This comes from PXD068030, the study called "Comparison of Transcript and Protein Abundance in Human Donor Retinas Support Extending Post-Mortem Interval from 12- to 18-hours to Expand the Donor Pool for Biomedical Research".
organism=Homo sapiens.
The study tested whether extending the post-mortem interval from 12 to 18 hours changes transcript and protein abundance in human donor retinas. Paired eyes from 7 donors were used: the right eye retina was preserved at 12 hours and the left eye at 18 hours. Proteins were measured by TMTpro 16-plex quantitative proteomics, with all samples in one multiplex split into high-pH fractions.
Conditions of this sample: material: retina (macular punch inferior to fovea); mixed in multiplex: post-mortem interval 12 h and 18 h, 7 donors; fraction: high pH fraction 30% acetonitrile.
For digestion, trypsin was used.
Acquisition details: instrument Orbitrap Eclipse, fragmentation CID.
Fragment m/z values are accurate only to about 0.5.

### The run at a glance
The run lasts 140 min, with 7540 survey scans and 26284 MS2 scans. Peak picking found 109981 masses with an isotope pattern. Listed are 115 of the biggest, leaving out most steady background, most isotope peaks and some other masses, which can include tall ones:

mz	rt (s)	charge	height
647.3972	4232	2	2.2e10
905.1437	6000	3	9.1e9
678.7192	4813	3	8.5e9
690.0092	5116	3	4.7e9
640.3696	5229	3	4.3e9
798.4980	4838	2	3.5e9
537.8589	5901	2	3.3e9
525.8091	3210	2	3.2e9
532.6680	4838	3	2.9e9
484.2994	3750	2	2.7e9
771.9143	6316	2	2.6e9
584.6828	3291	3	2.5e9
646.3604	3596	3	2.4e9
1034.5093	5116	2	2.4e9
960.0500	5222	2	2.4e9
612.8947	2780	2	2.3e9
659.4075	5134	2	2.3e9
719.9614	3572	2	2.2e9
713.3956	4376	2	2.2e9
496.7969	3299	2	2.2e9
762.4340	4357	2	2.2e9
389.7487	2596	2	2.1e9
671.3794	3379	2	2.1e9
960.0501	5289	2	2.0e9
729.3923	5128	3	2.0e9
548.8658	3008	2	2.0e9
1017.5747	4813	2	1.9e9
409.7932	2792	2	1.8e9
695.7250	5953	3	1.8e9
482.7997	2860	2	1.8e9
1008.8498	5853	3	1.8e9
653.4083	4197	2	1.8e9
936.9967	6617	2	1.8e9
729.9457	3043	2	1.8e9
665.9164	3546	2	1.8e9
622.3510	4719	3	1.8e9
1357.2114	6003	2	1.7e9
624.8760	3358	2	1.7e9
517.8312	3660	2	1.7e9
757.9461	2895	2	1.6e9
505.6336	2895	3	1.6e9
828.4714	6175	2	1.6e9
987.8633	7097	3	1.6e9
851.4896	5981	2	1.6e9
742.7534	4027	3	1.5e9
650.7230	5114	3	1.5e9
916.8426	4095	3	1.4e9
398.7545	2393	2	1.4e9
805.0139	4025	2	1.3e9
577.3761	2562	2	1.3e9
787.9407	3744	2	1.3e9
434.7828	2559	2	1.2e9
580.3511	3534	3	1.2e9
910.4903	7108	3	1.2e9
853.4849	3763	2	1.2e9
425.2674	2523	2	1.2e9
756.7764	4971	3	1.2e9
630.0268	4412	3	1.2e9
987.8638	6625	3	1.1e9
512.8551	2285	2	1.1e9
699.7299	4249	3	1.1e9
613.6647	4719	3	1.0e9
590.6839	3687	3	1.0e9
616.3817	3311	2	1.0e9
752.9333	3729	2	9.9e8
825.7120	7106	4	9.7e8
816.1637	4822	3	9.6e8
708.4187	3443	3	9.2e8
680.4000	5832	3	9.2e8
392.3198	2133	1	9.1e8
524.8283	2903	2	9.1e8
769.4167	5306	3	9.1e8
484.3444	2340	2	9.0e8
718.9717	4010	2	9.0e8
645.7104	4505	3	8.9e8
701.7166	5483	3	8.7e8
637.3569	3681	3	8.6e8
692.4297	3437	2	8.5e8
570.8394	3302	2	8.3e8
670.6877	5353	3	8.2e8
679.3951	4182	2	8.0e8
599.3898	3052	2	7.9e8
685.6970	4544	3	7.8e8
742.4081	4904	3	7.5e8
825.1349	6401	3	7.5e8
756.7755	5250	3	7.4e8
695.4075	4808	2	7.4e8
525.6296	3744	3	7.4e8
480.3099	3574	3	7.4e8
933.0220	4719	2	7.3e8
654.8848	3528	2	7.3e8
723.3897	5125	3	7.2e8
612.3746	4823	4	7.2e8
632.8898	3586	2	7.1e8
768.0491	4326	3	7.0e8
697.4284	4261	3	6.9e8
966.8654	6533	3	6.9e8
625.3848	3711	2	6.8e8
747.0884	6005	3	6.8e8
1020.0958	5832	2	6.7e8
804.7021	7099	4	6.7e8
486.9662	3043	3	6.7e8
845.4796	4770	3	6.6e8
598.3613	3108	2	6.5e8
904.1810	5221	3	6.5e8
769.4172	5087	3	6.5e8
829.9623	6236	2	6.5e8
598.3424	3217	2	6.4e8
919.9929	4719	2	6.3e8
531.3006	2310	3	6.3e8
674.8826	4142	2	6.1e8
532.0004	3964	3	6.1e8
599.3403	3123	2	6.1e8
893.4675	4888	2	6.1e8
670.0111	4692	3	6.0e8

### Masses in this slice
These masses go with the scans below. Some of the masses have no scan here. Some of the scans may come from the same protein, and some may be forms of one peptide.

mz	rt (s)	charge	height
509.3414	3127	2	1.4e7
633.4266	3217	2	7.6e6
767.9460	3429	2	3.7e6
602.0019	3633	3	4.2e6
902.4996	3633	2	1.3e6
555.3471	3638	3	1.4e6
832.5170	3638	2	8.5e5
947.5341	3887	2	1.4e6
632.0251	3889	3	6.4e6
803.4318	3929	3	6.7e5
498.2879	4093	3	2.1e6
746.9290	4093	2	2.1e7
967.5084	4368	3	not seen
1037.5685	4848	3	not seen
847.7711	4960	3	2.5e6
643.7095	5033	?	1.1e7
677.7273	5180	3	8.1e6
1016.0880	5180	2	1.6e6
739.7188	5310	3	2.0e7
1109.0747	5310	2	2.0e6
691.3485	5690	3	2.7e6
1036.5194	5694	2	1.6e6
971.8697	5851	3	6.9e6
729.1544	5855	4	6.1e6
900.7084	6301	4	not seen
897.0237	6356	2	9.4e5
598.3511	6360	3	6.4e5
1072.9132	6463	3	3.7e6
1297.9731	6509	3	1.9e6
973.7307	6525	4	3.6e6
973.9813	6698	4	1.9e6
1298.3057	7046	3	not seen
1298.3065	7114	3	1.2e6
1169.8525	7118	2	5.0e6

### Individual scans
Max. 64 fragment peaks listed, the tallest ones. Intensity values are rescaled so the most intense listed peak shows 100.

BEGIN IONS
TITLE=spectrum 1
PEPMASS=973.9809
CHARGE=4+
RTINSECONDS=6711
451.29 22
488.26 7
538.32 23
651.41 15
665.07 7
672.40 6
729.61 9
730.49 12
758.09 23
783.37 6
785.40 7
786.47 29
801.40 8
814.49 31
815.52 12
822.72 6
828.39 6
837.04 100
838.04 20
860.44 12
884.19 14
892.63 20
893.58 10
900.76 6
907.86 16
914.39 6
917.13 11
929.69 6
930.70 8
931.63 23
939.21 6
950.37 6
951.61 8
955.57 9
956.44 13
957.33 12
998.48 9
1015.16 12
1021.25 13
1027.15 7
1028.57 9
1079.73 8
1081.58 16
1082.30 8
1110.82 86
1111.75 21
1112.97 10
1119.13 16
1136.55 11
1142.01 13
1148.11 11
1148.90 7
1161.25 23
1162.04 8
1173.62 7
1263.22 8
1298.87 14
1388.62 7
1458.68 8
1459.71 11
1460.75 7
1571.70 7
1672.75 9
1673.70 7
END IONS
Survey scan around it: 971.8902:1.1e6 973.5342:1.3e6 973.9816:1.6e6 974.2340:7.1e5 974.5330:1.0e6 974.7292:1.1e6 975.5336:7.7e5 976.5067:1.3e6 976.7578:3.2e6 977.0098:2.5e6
Explained peaks:
451.29: y1
538.32: y2
651.41: y3
783.37: b4
786.47: b11^2
814.49: y4
815.52: y4 iso1
837.04: b12^2
998.48: b6
1082.30: b16^2
1110.82: y16^2
1161.25: y17^2
1458.68: b10
1571.70: b11
1672.75: b12
1673.70: b12 iso1
Top candidate: (+304.21)-AMFESQSEDELTPFDMSIQC(+57.02)IQSVYISK(+304.21) via the M+1 peak
Chance of being right: 85%
From: X-ray repair cross-complementing protein 6 (XRCC6, P12956)

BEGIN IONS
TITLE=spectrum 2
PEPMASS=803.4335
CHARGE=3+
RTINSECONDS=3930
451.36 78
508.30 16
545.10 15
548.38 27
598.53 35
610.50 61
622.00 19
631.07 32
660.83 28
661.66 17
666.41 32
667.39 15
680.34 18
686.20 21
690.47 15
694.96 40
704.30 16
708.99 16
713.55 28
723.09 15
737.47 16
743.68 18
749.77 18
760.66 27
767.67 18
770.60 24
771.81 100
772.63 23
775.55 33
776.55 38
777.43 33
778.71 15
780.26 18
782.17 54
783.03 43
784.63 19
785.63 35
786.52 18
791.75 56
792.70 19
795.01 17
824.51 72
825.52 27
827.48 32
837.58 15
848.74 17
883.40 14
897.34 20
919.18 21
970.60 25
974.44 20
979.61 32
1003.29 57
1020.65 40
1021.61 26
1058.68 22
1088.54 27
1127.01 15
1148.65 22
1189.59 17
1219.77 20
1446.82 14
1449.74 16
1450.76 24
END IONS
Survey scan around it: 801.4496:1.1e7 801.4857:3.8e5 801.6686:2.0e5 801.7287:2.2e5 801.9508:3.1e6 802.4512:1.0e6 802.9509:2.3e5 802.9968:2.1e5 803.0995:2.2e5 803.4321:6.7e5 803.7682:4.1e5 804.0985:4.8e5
Explained peaks:
451.36: y1
598.53: y2
610.50: b9^2
622.00: y8-H2O^2
631.07: y8^2
660.83: b10^2
666.41: b3
667.39: b3 iso1
694.96: y9^2
708.99: b11-H2O^2
713.55: y3
791.75: b12^2
824.51: b5
825.52: b5 iso1
827.48: y4
848.74: b13^2
970.60: b15-H2O^2
974.44: y5
979.61: b15^2
1020.65: b7
1021.61: b7 iso1
1088.54: y6
1148.65: b8
1189.59: y7
1219.77: b9
Top candidate: (+304.21)-TFIGTPVQATNM(+15.99)NDFK(+304.21)
Chance of being right: 99%
From: Thioredoxin-like protein 1 (TXNL1, O43396)

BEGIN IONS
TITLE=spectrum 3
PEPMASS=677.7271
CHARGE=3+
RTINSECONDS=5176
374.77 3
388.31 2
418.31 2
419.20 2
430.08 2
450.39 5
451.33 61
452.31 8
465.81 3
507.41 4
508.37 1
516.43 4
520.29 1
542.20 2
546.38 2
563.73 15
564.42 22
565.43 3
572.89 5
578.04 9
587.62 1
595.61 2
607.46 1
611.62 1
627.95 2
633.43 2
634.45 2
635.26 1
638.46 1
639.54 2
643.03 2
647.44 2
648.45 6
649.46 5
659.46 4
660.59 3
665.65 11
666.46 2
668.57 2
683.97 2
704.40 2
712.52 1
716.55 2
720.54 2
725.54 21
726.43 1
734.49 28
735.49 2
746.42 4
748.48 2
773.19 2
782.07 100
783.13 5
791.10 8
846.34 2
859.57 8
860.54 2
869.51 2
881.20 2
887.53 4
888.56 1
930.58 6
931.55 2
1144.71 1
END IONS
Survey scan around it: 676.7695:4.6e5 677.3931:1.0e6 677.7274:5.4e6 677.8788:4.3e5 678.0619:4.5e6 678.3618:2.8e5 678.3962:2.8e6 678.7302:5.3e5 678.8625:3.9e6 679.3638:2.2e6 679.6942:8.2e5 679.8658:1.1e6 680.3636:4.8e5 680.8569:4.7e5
Explained peaks:
451.33: y1
452.31: y1 iso1
465.81: b6^2
507.41: b7-H2O^2
516.43: b7^2
563.73: b8-H2O^2
564.42: y2
565.43: y2 iso1
572.89: b8^2
578.04: y8-H2O^2
665.65: y3
666.46: y3 iso1
683.97: b10^2
725.54: b11-H2O^2
734.49: b11^2
746.42: b4
782.07: b12-H2O^2
791.10: b12^2
859.57: b5
860.54: b5 iso1
887.53: y5
888.56: y5 iso1
930.58: b6
931.55: b6 iso1
1144.71: b8
Top candidate: (+304.21)-LAEQIATLC(+47.98)ATLK(+304.21)
Chance of being right: 90%
From: Syntaxin-binding protein 1 (STXBP1, P61764)

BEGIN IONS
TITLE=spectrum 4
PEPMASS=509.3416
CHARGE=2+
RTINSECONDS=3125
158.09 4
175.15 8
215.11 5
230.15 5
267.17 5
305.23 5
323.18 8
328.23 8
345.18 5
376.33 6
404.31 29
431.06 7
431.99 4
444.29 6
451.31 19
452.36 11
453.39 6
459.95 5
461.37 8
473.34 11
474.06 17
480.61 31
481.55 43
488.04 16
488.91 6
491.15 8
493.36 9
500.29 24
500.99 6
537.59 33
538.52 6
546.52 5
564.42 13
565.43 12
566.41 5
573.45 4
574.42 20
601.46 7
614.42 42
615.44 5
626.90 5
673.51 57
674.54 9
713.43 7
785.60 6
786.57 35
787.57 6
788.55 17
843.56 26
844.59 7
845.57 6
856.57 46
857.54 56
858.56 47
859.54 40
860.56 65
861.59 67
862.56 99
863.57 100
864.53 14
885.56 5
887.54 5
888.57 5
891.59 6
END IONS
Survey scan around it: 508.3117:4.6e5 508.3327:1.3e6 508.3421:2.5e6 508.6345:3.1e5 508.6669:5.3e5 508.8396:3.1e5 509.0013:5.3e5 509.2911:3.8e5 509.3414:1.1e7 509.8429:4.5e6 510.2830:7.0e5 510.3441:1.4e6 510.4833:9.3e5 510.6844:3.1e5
Explained peaks:
158.09: y1-NH3
175.15: y1
215.11: y2-NH3
328.23: y3-NH3
345.18: y3
376.33: a1
404.31: b1
444.29: y4
461.37: b2
500.29: precursor-H2O^2
546.52: a3
574.42: b3
614.42: y6
615.44: y6 iso1
673.51: b4
674.54: b4 iso1
786.57: b5
787.57: b5 iso1
843.56: b6
844.59: b6 iso1
Top candidate: (+304.21)-VGIVIGR
Chance of being right: 65%
Next best: (+304.21)-VGLVIGR, probability 15%
From: Far upstream element-binding protein 1 (FUBP1, Q96AE4) (or a close relative), if the peptide is right

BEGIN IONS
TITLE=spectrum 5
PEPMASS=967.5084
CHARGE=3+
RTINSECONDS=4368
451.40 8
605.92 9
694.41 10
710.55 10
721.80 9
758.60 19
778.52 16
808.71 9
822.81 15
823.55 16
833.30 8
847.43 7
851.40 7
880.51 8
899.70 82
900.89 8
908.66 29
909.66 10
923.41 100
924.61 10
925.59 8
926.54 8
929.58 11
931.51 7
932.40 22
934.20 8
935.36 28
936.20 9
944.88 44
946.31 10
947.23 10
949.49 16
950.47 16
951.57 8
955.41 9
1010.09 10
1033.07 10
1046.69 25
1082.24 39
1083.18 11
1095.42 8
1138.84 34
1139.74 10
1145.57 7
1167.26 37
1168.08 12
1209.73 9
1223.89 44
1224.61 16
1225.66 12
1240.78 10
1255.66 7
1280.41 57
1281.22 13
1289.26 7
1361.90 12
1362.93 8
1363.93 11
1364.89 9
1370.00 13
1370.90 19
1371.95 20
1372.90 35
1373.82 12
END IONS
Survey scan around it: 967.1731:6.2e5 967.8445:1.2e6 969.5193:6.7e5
Explained peaks: none made
Top candidate: unknown

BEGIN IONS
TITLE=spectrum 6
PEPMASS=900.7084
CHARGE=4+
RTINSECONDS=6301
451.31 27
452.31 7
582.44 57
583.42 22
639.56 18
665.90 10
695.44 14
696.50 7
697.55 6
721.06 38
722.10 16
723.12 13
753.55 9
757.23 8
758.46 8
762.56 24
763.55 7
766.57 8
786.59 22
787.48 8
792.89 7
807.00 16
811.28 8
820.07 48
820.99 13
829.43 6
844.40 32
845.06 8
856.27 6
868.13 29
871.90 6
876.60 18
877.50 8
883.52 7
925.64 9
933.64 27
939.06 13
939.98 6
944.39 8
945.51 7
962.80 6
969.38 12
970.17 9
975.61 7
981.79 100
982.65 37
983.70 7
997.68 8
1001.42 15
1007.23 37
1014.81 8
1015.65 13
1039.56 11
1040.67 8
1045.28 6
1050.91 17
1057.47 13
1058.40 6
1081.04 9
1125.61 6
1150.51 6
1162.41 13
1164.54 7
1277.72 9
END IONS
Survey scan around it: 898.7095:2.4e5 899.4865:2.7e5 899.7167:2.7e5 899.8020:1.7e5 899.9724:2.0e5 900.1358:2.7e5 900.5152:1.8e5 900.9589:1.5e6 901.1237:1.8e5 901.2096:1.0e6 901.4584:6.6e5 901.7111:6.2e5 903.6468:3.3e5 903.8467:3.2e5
Explained peaks:
451.31: y1
452.31: y1 iso1
582.44: y2
583.42: y2 iso1
639.56: b10^2
695.44: y3
696.50: y3 iso1
721.06: b11^2
762.56: y11^2
766.57: y4
786.59: b12^2
820.07: y12^2
829.43: b6
868.13: b13^2
876.60: y13^2
933.64: y14^2
944.39: b7
981.79: b15^2
1001.42: b8
1162.41: y17^2
1164.54: b9
1277.72: b10
Top candidate: (+304.21)-LLVGAADGYLYMYNLDPQEGGEC(+57.02)ALMK(+304.21)
Chance of being right: 99%
From: WD repeat domain phosphoinositide-interacting protein 2 (WIPI2, Q9Y4P8)

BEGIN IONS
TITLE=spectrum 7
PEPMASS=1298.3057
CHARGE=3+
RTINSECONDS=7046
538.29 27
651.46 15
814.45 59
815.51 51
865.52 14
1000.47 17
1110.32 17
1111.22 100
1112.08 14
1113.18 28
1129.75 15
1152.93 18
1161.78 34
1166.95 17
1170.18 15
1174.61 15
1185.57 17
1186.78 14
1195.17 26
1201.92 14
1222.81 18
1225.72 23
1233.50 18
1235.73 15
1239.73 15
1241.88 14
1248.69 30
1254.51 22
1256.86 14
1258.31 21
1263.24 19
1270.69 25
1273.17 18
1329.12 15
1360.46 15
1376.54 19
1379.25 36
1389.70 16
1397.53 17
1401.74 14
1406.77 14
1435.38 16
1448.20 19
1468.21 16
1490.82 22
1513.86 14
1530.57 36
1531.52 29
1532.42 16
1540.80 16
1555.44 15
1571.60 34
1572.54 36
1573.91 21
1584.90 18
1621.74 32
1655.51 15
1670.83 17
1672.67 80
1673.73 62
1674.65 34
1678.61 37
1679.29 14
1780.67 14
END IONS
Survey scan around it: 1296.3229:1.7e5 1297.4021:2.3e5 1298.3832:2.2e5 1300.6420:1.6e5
Explained peaks:
538.29: y2
651.46: y3
814.45: y4
1000.47: y6
1111.22: y16^2
1161.78: y17^2
1401.74: y9
1448.20: y22^2
1490.82: b23^2
1530.57: y10
1531.52: y10 iso1
1571.60: b11
1572.54: b11 iso1
1621.74: b25^2
1672.67: b12
1673.73: b12 iso1
1678.61: b26^2
Top candidate: (+304.21)-AMFESQSEDELTPFDMSIQ(+0.98)C(+57.02)IQSVYISK(+304.21)
Chance of being right: 65%
Next best: (+304.21)-AMFESQSEDELTPFDMSIQC(+57.02)IQ(+0.98)SVYISK(+304.21), probability 15%
From: X-ray repair cross-complementing protein 6 (XRCC6, P12956)

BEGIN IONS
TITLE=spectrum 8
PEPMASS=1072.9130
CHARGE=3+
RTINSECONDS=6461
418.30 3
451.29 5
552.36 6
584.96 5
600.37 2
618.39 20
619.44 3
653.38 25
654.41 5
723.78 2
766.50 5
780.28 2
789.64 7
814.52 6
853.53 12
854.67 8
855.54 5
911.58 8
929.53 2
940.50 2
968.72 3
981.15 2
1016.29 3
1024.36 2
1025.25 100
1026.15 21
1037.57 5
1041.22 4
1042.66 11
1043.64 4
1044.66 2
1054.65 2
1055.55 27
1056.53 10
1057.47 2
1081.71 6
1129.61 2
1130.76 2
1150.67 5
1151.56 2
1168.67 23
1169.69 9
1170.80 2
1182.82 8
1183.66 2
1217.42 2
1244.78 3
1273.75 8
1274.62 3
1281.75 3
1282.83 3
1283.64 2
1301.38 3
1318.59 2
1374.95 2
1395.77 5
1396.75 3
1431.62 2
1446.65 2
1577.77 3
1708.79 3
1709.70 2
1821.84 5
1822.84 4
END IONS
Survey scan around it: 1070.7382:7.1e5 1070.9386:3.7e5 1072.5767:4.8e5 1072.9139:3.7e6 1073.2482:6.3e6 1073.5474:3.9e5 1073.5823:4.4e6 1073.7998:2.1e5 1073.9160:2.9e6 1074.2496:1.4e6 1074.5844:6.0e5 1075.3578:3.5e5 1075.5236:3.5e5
Explained peaks:
418.30: b1
451.29: y1
552.36: y2
584.96: y8^2
600.37: b3-H2O
618.39: b3
619.44: b3 iso1
653.38: y3
654.41: y3 iso1
766.50: y4
789.64: b12^2
814.52: b5
853.53: y5
854.67: y5 iso1
929.53: b6
940.50: y6
968.72: b15^2
1025.25: b16^2
1037.57: y7-H2O
1042.66: b7
1043.64: b7 iso1
1055.55: y7
1056.53: y7 iso1
1081.71: b17^2
1129.61: b8
1150.67: y8-H2O
1151.56: y8-H2O iso1
1168.67: y8
1169.69: y8 iso1
1182.82: b19^2
1244.78: b9
1273.75: b21-H2O^2
1281.75: y9
1282.83: b21^2
1395.77: y10
1396.75: y10 iso1
1446.65: b11
1577.77: b12
1708.79: b13
1709.70: b13 iso1
1821.84: b14
1822.84: b14 iso1
Top candidate: (+304.21)-ISIPVDISDSDMMLNIIN(+0.98)SSITTK(+304.21)
Chance of being right: 98%
From: T-complex protein 1 subunit gamma (CCT3, P49368)

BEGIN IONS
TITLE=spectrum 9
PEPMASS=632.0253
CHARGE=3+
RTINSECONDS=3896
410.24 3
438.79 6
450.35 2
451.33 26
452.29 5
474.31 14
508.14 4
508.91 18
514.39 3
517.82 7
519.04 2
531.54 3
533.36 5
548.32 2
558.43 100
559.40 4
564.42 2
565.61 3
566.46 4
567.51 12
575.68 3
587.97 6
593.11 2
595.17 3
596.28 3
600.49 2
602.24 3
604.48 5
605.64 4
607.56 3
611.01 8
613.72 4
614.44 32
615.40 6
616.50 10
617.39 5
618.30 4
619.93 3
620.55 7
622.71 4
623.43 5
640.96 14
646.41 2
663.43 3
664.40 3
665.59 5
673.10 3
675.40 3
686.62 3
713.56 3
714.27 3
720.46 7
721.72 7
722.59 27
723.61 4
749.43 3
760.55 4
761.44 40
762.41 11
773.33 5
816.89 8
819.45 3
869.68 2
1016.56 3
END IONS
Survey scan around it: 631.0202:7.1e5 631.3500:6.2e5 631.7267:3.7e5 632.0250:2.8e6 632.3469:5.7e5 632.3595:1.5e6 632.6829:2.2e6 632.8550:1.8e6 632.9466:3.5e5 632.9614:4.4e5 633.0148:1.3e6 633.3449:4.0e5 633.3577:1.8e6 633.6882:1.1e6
Explained peaks:
451.33: y1
452.29: y1 iso1
474.31: b8^2 or y5^2
508.91: b9-H2O^2
558.43: b10-H2O^2
567.51: b10^2
614.44: y2
615.40: y2 iso1
640.96: b11^2
720.46: b5
722.59: b12^2
761.44: y3
762.41: y3 iso1
819.45: b6
Top candidate: (+304.21)-DGGSVVGASVFYK(+304.21)
Chance of being right: 99%
From: C-Jun-amino-terminal kinase-interacting protein 4 (SPAG9, O60271)

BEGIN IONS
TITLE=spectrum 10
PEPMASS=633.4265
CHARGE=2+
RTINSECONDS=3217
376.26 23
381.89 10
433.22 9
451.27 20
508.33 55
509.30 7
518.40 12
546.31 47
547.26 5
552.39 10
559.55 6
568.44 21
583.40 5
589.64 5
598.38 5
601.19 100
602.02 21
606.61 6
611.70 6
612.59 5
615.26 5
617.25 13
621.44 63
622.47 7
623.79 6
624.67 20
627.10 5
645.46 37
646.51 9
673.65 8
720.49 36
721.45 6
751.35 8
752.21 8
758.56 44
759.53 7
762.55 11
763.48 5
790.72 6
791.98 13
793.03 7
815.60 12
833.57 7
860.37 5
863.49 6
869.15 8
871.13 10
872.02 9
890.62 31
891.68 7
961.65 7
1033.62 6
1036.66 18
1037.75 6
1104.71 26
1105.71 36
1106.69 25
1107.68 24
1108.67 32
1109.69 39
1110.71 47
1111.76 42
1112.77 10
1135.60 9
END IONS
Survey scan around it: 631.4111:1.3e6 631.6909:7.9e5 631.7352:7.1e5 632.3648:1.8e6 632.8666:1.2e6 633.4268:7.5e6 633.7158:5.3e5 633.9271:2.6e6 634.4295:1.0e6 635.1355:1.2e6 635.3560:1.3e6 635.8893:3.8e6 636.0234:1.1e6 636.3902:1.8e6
Explained peaks:
376.26: b1
433.22: b2
451.27: y1
508.33: y2
509.30: y2 iso1
518.40: a3
546.31: b3
547.26: b3 iso1
621.44: y3
622.47: y3 iso1
624.67: precursor-H2O^2
645.46: b4
646.51: b4 iso1
720.49: y4
721.45: y4 iso1
758.56: b5
759.53: b5 iso1
815.60: b6
833.57: y5
890.62: y6
891.68: y6 iso1
Top candidate: (+304.21)-AGLVIGK(+304.21)
Chance of being right: 99%
From: Far upstream element-binding protein 1 (FUBP1, Q96AE4) (or a close relative)

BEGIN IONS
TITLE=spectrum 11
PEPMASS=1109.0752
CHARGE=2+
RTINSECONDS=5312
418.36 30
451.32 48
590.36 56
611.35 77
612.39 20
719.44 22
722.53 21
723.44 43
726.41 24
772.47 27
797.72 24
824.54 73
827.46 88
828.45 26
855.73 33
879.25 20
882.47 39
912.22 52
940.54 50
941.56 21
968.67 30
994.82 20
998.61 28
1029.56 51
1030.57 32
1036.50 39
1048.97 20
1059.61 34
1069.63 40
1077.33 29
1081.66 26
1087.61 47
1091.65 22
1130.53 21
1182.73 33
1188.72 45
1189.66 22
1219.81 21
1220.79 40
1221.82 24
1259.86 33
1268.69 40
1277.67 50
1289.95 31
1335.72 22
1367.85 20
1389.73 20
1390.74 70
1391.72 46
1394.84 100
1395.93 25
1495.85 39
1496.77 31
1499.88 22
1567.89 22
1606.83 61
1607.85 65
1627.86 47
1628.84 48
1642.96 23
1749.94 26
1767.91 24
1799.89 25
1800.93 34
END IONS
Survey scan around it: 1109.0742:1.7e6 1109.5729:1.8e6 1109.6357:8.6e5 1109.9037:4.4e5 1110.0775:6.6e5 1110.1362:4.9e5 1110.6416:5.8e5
Explained peaks:
418.36: b1
451.32: y1
590.36: b3
611.35: y2
612.39: y2 iso1
719.44: b4
726.41: y3
827.46: y4
828.45: y4 iso1
882.47: b5
940.54: y5
941.56: y5 iso1
1029.56: b6
1030.57: b6 iso1
1087.61: y6
1130.53: b7
1188.72: y7
1189.66: y7 iso1
1277.67: b8
1335.72: y8
1390.74: b9
1391.72: b9 iso1
1606.83: b11
1607.85: b11 iso1
1627.86: y10
1628.84: y10 iso1
1799.89: y12
Top candidate: (+304.21)-IGDEYFTFITDC(+57.02)K(+304.21)
Chance of being right: 99%
From: T-complex protein 1 subunit gamma (CCT3, P49368)

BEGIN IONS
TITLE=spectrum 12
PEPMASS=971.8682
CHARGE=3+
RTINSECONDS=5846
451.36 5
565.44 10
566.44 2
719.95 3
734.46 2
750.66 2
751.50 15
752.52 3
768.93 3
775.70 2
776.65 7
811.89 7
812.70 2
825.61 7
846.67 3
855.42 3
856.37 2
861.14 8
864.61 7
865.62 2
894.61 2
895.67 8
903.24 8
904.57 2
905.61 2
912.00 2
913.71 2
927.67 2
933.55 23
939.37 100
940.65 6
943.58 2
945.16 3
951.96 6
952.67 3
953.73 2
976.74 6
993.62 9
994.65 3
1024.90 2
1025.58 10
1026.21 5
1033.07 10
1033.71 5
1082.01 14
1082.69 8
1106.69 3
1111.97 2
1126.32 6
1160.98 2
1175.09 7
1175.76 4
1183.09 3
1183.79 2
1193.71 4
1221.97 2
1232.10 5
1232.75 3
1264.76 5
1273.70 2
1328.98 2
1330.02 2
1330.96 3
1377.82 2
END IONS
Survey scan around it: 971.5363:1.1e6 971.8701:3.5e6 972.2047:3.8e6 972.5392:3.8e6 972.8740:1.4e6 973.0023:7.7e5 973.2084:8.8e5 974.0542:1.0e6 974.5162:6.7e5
Explained peaks:
451.36: y1
565.44: y2
566.44: y2 iso1
719.95: b7-H3PO4^2
751.50: y3
752.52: y3 iso1
768.93: b7^2
776.65: b8-H3PO4^2
825.61: b8^2
855.42: b10-H3PO4^2
861.14: b9^2
864.61: y4
865.62: y4 iso1
895.67: b10-H2O^2
904.57: b10^2
912.00: b11-H3PO4^2
939.37: precursor-H3PO4^3
976.74: b12-H3PO4^2
993.62: y5
994.65: y5 iso1
1025.58: b12^2
1033.07: b13-H3PO4^2
1082.01: b13^2
1106.69: y6
1126.32: b14-H3PO4^2
1175.09: b14^2
1183.09: b15-H3PO4^2
1193.71: y7
1232.10: b15^2
1264.76: y8
1377.82: y9
Top candidate: (+304.21)-S(+79.97)LK(+304.21)EENFIASIELWNK(+304.21)
Chance of being right: 90%
From: MAP kinase-activating death domain protein (MADD, Q8WXG6)

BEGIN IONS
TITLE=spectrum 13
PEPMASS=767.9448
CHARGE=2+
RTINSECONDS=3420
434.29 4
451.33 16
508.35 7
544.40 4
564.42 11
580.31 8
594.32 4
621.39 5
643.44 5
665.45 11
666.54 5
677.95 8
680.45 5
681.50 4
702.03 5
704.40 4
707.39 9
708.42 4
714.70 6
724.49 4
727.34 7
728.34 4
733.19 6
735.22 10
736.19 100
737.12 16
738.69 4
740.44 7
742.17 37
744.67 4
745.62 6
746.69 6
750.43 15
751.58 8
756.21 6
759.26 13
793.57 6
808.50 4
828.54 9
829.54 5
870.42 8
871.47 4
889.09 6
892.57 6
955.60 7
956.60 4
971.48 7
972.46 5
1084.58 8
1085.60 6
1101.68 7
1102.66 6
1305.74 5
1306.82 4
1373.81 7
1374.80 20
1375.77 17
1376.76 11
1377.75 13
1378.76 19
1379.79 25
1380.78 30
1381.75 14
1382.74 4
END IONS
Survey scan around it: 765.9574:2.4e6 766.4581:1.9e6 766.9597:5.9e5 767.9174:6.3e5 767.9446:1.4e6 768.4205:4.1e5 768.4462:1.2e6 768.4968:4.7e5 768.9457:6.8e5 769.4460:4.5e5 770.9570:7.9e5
Explained peaks:
451.33: y1
564.42: y2
594.32: b2
665.45: y3
666.54: y3 iso1
707.39: b3
708.42: b3 iso1
759.26: precursor-H2O^2
828.54: y4
829.54: y4 iso1
870.42: b4
871.47: b4 iso1
971.48: b5
972.46: b5 iso1
1101.68: y6
1102.66: y6 iso1
Top candidate: (+304.21)-EC(+57.02)LYTLK(+304.21)
Chance of being right: 90%
From: MAP kinase-activating death domain protein (MADD, Q8WXG6)

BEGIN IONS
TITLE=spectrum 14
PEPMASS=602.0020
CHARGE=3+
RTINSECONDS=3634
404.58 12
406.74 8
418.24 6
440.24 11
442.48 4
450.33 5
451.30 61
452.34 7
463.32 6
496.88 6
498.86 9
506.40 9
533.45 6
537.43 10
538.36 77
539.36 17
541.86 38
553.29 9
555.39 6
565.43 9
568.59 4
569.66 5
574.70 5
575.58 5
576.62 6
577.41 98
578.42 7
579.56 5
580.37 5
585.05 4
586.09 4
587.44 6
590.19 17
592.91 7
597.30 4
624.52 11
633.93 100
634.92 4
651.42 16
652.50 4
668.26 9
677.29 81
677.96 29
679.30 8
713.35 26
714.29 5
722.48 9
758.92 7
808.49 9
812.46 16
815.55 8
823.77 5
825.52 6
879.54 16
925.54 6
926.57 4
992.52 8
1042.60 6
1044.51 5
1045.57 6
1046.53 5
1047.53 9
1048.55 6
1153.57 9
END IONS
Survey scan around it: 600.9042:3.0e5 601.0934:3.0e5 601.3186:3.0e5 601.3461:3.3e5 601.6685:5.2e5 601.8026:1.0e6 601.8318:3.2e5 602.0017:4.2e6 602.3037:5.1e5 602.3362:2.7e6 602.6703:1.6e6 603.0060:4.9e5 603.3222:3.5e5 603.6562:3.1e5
Explained peaks:
406.74: y6^2
418.24: b1
440.24: b5^2
496.88: b6^2
498.86: y8^2
537.43: a2 or b7-H2O^2
553.29: y4
565.43: b2
651.42: a3
679.30: b3
713.35: y5
714.29: y5 iso1
758.92: b10^2
808.49: b4
812.46: y6
815.55: b11^2
879.54: b5
925.54: y7
926.57: y7 iso1
992.52: b6
Top candidate: (+304.21)-IFNEALVC(+57.02)HQIR
Chance of being right: 90%
From: Unconventional myosin-Ib (MYO1B, O43795)

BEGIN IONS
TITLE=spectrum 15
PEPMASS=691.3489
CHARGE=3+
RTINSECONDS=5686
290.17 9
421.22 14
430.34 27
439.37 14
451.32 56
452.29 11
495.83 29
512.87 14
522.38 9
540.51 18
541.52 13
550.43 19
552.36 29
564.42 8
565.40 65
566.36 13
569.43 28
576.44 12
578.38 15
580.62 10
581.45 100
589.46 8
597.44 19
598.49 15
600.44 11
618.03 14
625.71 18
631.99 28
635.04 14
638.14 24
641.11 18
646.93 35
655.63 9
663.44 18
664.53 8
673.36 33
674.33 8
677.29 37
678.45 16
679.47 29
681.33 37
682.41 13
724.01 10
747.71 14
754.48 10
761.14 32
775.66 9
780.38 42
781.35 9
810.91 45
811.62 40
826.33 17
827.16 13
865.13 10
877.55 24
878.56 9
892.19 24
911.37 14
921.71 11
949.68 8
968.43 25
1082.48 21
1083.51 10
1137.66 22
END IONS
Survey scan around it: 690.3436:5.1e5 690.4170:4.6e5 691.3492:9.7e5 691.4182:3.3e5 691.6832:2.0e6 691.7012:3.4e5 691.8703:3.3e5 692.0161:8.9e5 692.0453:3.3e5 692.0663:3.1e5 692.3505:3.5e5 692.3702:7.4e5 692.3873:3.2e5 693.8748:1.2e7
Explained peaks:
290.17: y2
421.22: y3
552.36: y4
565.40: b2
566.36: b2 iso1
581.45: b9^2
646.93: b10^2
677.29: y12^2
681.33: y5
682.41: y5 iso1
754.48: y14^2
761.14: b12^2
780.38: y6
781.35: y6 iso1
810.91: y15^2
877.55: b6
878.56: b6 iso1
892.19: b14^2
911.37: y7
949.68: b15^2
968.43: y8
1082.48: y9
1083.51: y9 iso1
Top candidate: (+304.21)-FIPGSALNGMVEMMDR
Chance of being right: 99%
From: Isoleucine--tRNA ligase, mitochondrial (IARS2, Q9NSE4)

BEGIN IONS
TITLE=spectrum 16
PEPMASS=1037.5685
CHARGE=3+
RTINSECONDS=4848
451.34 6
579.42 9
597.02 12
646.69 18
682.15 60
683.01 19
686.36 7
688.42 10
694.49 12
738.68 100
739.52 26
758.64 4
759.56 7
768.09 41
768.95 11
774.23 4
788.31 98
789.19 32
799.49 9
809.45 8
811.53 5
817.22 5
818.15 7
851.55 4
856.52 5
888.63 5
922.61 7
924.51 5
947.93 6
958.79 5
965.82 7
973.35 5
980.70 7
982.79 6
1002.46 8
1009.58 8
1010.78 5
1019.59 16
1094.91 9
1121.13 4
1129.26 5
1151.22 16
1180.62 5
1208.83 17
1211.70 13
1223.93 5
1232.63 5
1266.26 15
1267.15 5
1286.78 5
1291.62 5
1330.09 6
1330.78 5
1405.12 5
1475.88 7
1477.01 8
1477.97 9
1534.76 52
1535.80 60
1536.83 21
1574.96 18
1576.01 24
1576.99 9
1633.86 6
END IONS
Explained peaks:
451.34: y1
579.42: y2
682.15: b9^2
694.49: y3
738.68: b10^2
768.09: y10^2
788.31: b11^2
809.45: y4
922.61: y5
965.82: b14^2
1094.91: b16^2
1151.22: b17^2
1180.62: y7
1208.83: b18^2
1266.26: b19^2
1291.62: y8-H2O
1477.01: b10
1534.76: y10
1535.80: y10 iso1
1576.01: b11
1576.99: b11 iso1
1633.86: y11
Top candidate: (+304.21)-RN(+0.98)IPPYFVALVPQEEELDDQK(+304.21) via the M+1 peak
Chance of being right: 75%
Next best: (+304.21)-RNIPPYFVALVPQ(+0.98)EEELDDQK(+304.21) via the M+1 peak, probability 15%
From: X-ray repair cross-complementing protein 6 (XRCC6, P12956)

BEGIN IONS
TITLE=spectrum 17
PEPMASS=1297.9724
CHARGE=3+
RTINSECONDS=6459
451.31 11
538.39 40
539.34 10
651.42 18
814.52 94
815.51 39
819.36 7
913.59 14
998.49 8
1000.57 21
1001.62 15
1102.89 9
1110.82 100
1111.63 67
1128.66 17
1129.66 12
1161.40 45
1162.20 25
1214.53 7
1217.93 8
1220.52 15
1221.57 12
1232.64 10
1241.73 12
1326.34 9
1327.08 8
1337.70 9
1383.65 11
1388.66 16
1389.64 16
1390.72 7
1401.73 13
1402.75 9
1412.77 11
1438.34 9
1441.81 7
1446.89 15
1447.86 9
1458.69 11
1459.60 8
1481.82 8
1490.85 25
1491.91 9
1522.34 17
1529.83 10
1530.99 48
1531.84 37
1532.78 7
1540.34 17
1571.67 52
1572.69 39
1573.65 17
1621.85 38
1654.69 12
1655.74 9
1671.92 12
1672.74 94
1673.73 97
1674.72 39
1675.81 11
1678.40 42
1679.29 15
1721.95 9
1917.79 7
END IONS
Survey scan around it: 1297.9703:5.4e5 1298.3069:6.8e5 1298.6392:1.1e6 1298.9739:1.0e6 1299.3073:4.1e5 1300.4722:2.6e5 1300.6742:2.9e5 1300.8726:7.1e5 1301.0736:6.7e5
Explained peaks:
451.31: y1
538.39: y2
539.34: y2 iso1
651.42: y3
814.52: y4
815.51: y4 iso1
913.59: y5
998.49: b6
1000.57: y6
1001.62: y6 iso1
1110.82: y16^2
1128.66: y7
1129.66: y7 iso1
1161.40: y17^2
1214.53: b8
1217.93: y18^2
1241.73: y8
1326.34: b20^2
1383.65: y9-H2O
1401.73: y9
1402.75: y9 iso1
1446.89: b22^2
1458.69: b10
1459.60: b10 iso1
1529.83: y10
1530.99: b24-H2O^2
1571.67: b11
1572.69: b11 iso1
1654.69: b12-H2O
1672.74: b12
1673.73: b12 iso1
Top candidate: (+304.21)-AMFESQSEDELTPFDMSIQC(+57.02)IQSVYISK(+304.21)
Chance of being right: 99%
From: X-ray repair cross-complementing protein 6 (XRCC6, P12956)

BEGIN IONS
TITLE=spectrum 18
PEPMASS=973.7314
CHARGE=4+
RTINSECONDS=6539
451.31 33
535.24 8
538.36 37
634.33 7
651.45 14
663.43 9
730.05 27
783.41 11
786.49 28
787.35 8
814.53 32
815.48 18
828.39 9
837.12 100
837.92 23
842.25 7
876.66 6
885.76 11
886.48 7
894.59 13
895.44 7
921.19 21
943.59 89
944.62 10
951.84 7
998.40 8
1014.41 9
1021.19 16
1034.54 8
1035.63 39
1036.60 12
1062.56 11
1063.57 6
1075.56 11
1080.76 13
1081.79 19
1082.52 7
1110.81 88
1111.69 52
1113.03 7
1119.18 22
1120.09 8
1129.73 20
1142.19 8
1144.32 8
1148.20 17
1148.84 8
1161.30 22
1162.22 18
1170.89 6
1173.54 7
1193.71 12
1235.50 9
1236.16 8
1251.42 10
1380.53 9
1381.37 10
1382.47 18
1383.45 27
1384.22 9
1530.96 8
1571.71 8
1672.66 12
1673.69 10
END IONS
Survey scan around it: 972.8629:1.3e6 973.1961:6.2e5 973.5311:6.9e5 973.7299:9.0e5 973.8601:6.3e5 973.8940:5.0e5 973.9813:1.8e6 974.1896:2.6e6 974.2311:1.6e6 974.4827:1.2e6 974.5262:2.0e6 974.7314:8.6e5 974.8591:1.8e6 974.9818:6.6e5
Same neutral mass as scan 17, in a different charge state. Recurring here: that scan's b11, b12, y1, y2, y3, y4, y16^2 and y17^2.
Explained peaks:
451.31: y1
538.36: y2
634.33: y3-NH3
651.45: y3
730.05: b10^2
783.41: b4
786.49: b11^2
814.53: y4
815.48: y4 iso1
837.12: b12^2
998.40: b6
1110.81: y16^2
1161.30: y17^2
1382.47: b21^2
1530.96: b24-H2O^2
1571.71: b11
1672.66: b12
1673.69: b12 iso1
Top candidate: (+304.21)-AMFESQSEDELTPFDMSIQC(+57.02)IQSVYISK(+304.21)
Chance of being right: 90%
From: X-ray repair cross-complementing protein 6 (XRCC6, P12956)

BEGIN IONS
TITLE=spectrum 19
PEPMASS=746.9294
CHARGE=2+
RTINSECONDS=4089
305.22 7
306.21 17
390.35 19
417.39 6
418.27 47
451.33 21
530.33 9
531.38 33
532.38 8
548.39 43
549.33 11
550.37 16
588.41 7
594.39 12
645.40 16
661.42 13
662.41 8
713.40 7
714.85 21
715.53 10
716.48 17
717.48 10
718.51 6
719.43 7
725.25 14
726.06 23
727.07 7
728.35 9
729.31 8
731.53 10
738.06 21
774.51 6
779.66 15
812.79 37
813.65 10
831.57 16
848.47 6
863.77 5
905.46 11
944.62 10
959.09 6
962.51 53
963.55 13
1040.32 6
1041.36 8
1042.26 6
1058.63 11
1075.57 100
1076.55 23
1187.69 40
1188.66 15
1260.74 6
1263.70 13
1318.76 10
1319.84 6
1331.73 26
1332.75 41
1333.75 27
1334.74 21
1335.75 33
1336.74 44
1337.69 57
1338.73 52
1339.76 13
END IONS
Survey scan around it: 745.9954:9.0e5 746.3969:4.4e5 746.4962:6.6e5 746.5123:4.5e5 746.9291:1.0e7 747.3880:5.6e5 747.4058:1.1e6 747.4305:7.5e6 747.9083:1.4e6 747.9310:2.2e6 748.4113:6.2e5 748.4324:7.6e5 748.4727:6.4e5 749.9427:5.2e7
Explained peaks:
306.21: y2
390.35: a1
418.27: b1
531.38: b2
532.38: b2 iso1
588.41: b3
645.40: b4
716.48: a5
738.06: precursor-H2O^2
831.57: b6
848.47: y7
905.46: y8
944.62: b7
962.51: y9
963.55: y9 iso1
1058.63: b8
1075.57: y10
1076.55: y10 iso1
1187.69: b9
1188.66: b9 iso1
1318.76: b10
1319.84: b10 iso1
Top candidate: (+304.21)-ILGGVSLNEMR
Chance of being right: 99%
From: Syntaxin-binding protein 1 (STXBP1, P61764)

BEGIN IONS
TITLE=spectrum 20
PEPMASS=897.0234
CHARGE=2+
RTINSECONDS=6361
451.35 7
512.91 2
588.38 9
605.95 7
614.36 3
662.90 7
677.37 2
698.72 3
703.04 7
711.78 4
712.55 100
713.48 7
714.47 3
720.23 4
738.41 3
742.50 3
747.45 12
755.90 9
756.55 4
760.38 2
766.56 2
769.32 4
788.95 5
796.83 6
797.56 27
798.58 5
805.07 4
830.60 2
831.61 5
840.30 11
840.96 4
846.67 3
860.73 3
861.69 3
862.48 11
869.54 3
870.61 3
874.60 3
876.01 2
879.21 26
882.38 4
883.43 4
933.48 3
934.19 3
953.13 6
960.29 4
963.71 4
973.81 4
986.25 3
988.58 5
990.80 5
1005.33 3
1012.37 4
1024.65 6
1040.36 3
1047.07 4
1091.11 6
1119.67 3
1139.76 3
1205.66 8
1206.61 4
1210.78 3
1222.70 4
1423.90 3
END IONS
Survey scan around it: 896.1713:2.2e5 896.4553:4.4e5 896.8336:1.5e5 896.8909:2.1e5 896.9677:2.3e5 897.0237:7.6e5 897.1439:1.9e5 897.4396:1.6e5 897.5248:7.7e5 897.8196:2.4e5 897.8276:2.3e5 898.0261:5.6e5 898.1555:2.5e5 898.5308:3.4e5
Explained peaks:
588.38: b3
769.32: y7
882.38: y8
1024.65: b7
1139.76: b8
1205.66: y11
1206.61: y11 iso1
1210.78: b9
1423.90: b11
Top candidate: (+304.21)-AIVPILLDANVSTY
Chance of being right: 90%
From: Syntaxin-binding protein 1 (STXBP1, P61764)

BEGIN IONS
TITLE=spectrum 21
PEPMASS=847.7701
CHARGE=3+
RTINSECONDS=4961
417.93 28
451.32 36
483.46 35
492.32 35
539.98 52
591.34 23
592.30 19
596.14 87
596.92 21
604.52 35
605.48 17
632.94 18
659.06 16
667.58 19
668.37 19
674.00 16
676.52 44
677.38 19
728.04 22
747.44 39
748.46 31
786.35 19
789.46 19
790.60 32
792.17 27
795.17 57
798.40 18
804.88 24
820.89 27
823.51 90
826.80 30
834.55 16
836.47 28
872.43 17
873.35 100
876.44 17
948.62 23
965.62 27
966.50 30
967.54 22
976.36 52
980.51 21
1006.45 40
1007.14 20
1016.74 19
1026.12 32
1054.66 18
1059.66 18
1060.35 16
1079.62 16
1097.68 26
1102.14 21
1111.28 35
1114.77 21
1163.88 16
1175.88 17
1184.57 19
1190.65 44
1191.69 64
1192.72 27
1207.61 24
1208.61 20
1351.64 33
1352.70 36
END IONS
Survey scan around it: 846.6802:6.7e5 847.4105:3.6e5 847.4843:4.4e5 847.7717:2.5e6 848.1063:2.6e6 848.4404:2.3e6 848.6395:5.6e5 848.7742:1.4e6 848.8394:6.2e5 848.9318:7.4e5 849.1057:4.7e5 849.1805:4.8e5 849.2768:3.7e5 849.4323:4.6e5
Explained peaks:
483.46: y8^2 or b6^2
492.32: y4
591.34: y5
596.14: y10^2
667.58: b10-H2O^2 or y12^2
676.52: b10^2
834.55: b5
836.47: b13-H2O^2
965.62: y8 or b6
976.36: b15^2
1016.74: b16-H2O^2
1184.57: b19^2
1190.65: y10
1207.61: b8
1208.61: b8 iso1
1351.64: b10
Top candidate: (+304.21)-MQAQAMLEGSPQLNM(+15.99)VGLFR
Chance of being right: 90%
From: Mitochondrial adenyl nucleotide antiporter SLC25A24 (SLC25A24, Q6NUK1)

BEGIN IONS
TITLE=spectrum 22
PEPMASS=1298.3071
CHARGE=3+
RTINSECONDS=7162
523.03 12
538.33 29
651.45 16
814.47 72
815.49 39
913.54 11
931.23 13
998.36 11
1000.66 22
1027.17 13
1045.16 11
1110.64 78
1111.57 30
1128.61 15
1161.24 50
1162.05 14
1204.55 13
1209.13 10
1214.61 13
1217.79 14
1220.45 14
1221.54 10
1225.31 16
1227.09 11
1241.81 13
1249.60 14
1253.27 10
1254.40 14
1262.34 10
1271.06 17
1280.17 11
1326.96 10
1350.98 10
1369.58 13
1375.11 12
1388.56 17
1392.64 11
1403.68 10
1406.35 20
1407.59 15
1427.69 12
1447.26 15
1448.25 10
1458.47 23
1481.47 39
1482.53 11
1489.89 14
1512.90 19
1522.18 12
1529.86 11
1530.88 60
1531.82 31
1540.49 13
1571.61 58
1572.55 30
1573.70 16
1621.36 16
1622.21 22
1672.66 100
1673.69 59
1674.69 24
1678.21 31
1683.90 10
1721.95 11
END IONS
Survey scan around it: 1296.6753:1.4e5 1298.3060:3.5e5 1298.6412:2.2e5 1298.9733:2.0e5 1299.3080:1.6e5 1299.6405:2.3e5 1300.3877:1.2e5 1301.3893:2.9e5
Explained peaks:
538.33: y2
651.45: y3
814.47: y4
815.49: y4 iso1
913.54: y5
931.23: y13^2
998.36: b6
1000.66: y6
1110.64: y16^2
1128.61: y7
1161.24: y17^2
1214.61: b8
1217.79: y18^2
1241.81: y8
1458.47: b10
1481.47: b23-H2O^2
1529.86: y10
1530.88: b24-H2O^2
1571.61: b11
1572.55: b11 iso1
1621.36: b25^2
1672.66: b12
1673.69: b12 iso1
1678.21: b26^2
Top candidate: (+304.21)-AMFESQSEDELTPFDMSIQC(+57.02)IQSVYISK(+304.21) via the M+1 peak
Chance of being right: 85%
From: X-ray repair cross-complementing protein 6 (XRCC6, P12956)

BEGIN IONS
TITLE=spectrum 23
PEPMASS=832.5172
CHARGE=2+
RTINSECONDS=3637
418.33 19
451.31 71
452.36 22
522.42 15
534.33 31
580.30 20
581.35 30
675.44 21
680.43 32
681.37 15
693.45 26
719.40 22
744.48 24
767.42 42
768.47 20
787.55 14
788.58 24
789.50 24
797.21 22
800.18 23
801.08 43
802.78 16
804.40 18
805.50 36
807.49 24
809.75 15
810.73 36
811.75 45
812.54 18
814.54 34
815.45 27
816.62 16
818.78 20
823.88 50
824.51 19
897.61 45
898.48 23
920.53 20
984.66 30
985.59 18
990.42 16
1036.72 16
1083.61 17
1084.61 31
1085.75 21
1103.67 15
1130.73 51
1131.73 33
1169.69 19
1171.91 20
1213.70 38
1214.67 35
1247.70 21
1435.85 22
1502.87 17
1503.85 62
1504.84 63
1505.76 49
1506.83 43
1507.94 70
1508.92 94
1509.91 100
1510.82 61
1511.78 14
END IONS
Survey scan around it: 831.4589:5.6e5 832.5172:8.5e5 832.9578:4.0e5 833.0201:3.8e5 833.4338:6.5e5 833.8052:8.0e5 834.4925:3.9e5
Explained peaks:
451.31: y1
452.36: y1 iso1
534.33: b2
580.30: y2
675.44: y3-H2O
693.45: y3
744.48: b4
789.50: y4-H2O
807.49: y4
823.88: precursor-H2O^2
920.53: y5
1084.61: b7
1085.75: b7 iso1
1130.73: y7
1131.73: y7 iso1
1213.70: b8
1214.67: b8 iso1
Top candidate: (+304.21)-TQPILNLEK(+304.21)
Chance of being right: 99%
From: MAP kinase-activating death domain protein (MADD, Q8WXG6)

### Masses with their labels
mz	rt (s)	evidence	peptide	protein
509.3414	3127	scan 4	(+304.21)-VGIVIGR (uncertain)	FUBP1 (or a close relative), if the peptide is right
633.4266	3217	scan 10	(+304.21)-AGLVIGK(+304.21)	FUBP1 (or a close relative)
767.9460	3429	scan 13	(+304.21)-EC(+57.02)LYTLK(+304.21)	MADD
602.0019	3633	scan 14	(+304.21)-IFNEALVC(+57.02)HQIR	MYO1B
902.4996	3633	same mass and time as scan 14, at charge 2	(+304.21)-IFNEALVC(+57.02)HQIR	MYO1B
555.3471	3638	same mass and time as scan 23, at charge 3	(+304.21)-TQPILNLEK(+304.21)	MADD
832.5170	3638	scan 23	(+304.21)-TQPILNLEK(+304.21)	MADD
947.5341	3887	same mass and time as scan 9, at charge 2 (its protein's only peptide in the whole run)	(+304.21)-DGGSVVGASVFYK(+304.21)	SPAG9 (rests on one peptide)
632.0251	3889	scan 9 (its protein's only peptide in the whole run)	(+304.21)-DGGSVVGASVFYK(+304.21)	SPAG9 (rests on one peptide)
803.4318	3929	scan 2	(+304.21)-TFIGTPVQATNM(+15.99)NDFK(+304.21)	TXNL1
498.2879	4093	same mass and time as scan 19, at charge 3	(+304.21)-ILGGVSLNEMR	STXBP1
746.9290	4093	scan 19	(+304.21)-ILGGVSLNEMR	STXBP1
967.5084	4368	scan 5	unknown	-
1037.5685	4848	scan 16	(+304.21)-RN(+0.98)IPPYFVALVPQEEELDDQK(+304.21) via the M+1 peak (uncertain)	XRCC6
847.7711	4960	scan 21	(+304.21)-MQAQAMLEGSPQLNM(+15.99)VGLFR	SLC25A24
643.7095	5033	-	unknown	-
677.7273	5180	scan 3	(+304.21)-LAEQIATLC(+47.98)ATLK(+304.21)	STXBP1
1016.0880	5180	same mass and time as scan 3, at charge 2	(+304.21)-LAEQIATLC(+47.98)ATLK(+304.21)	STXBP1
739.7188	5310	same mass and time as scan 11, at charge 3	(+304.21)-IGDEYFTFITDC(+57.02)K(+304.21)	CCT3
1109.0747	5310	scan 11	(+304.21)-IGDEYFTFITDC(+57.02)K(+304.21)	CCT3
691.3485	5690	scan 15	(+304.21)-FIPGSALNGMVEMMDR	IARS2
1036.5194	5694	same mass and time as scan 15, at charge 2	(+304.21)-FIPGSALNGMVEMMDR	IARS2
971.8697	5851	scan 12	(+304.21)-S(+79.97)LK(+304.21)EENFIASIELWNK(+304.21)	MADD
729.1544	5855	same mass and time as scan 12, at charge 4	(+304.21)-S(+79.97)LK(+304.21)EENFIASIELWNK(+304.21)	MADD
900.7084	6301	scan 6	(+304.21)-LLVGAADGYLYMYNLDPQEGGEC(+57.02)ALMK(+304.21)	WIPI2
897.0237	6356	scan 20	(+304.21)-AIVPILLDANVSTY	STXBP1
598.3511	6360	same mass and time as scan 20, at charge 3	(+304.21)-AIVPILLDANVSTY	STXBP1
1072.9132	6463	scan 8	(+304.21)-ISIPVDISDSDMMLNIIN(+0.98)SSITTK(+304.21)	CCT3
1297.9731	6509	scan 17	(+304.21)-AMFESQSEDELTPFDMSIQC(+57.02)IQSVYISK(+304.21)	XRCC6
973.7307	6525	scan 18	(+304.21)-AMFESQSEDELTPFDMSIQC(+57.02)IQSVYISK(+304.21)	XRCC6
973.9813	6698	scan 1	(+304.21)-AMFESQSEDELTPFDMSIQC(+57.02)IQSVYISK(+304.21) via the M+1 peak	XRCC6
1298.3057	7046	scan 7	(+304.21)-AMFESQSEDELTPFDMSIQ(+0.98)C(+57.02)IQSVYISK(+304.21) (site uncertain)	XRCC6
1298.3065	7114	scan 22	(+304.21)-AMFESQSEDELTPFDMSIQC(+57.02)IQSVYISK(+304.21) via the M+1 peak	XRCC6
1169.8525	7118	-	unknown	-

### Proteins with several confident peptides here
- Scans 1, 7, 16, 17, 18 and 22: 2 peptides of X-ray repair cross-complementing protein 6 (XRCC6, P12956). These scans cover residues 47-74 and 404-424 of its 609 residues.
- Scans 3, 19 and 20: 3 peptides of Syntaxin-binding protein 1 (STXBP1, P61764). These scans cover residues 172-184, 389-402 and 541-551 of its 594 residues.
- Scans 8 and 11: 2 peptides of T-complex protein 1 subunit gamma (CCT3, P49368). These scans cover residues 140-163 and 355-367 of its 545 residues.
- Scans 12, 13 and 23: 3 peptides of MAP kinase-activating death domain protein (MADD, Q8WXG6). These scans cover residues 191-197, 439-447 and 1110-1125 of its 1647 residues.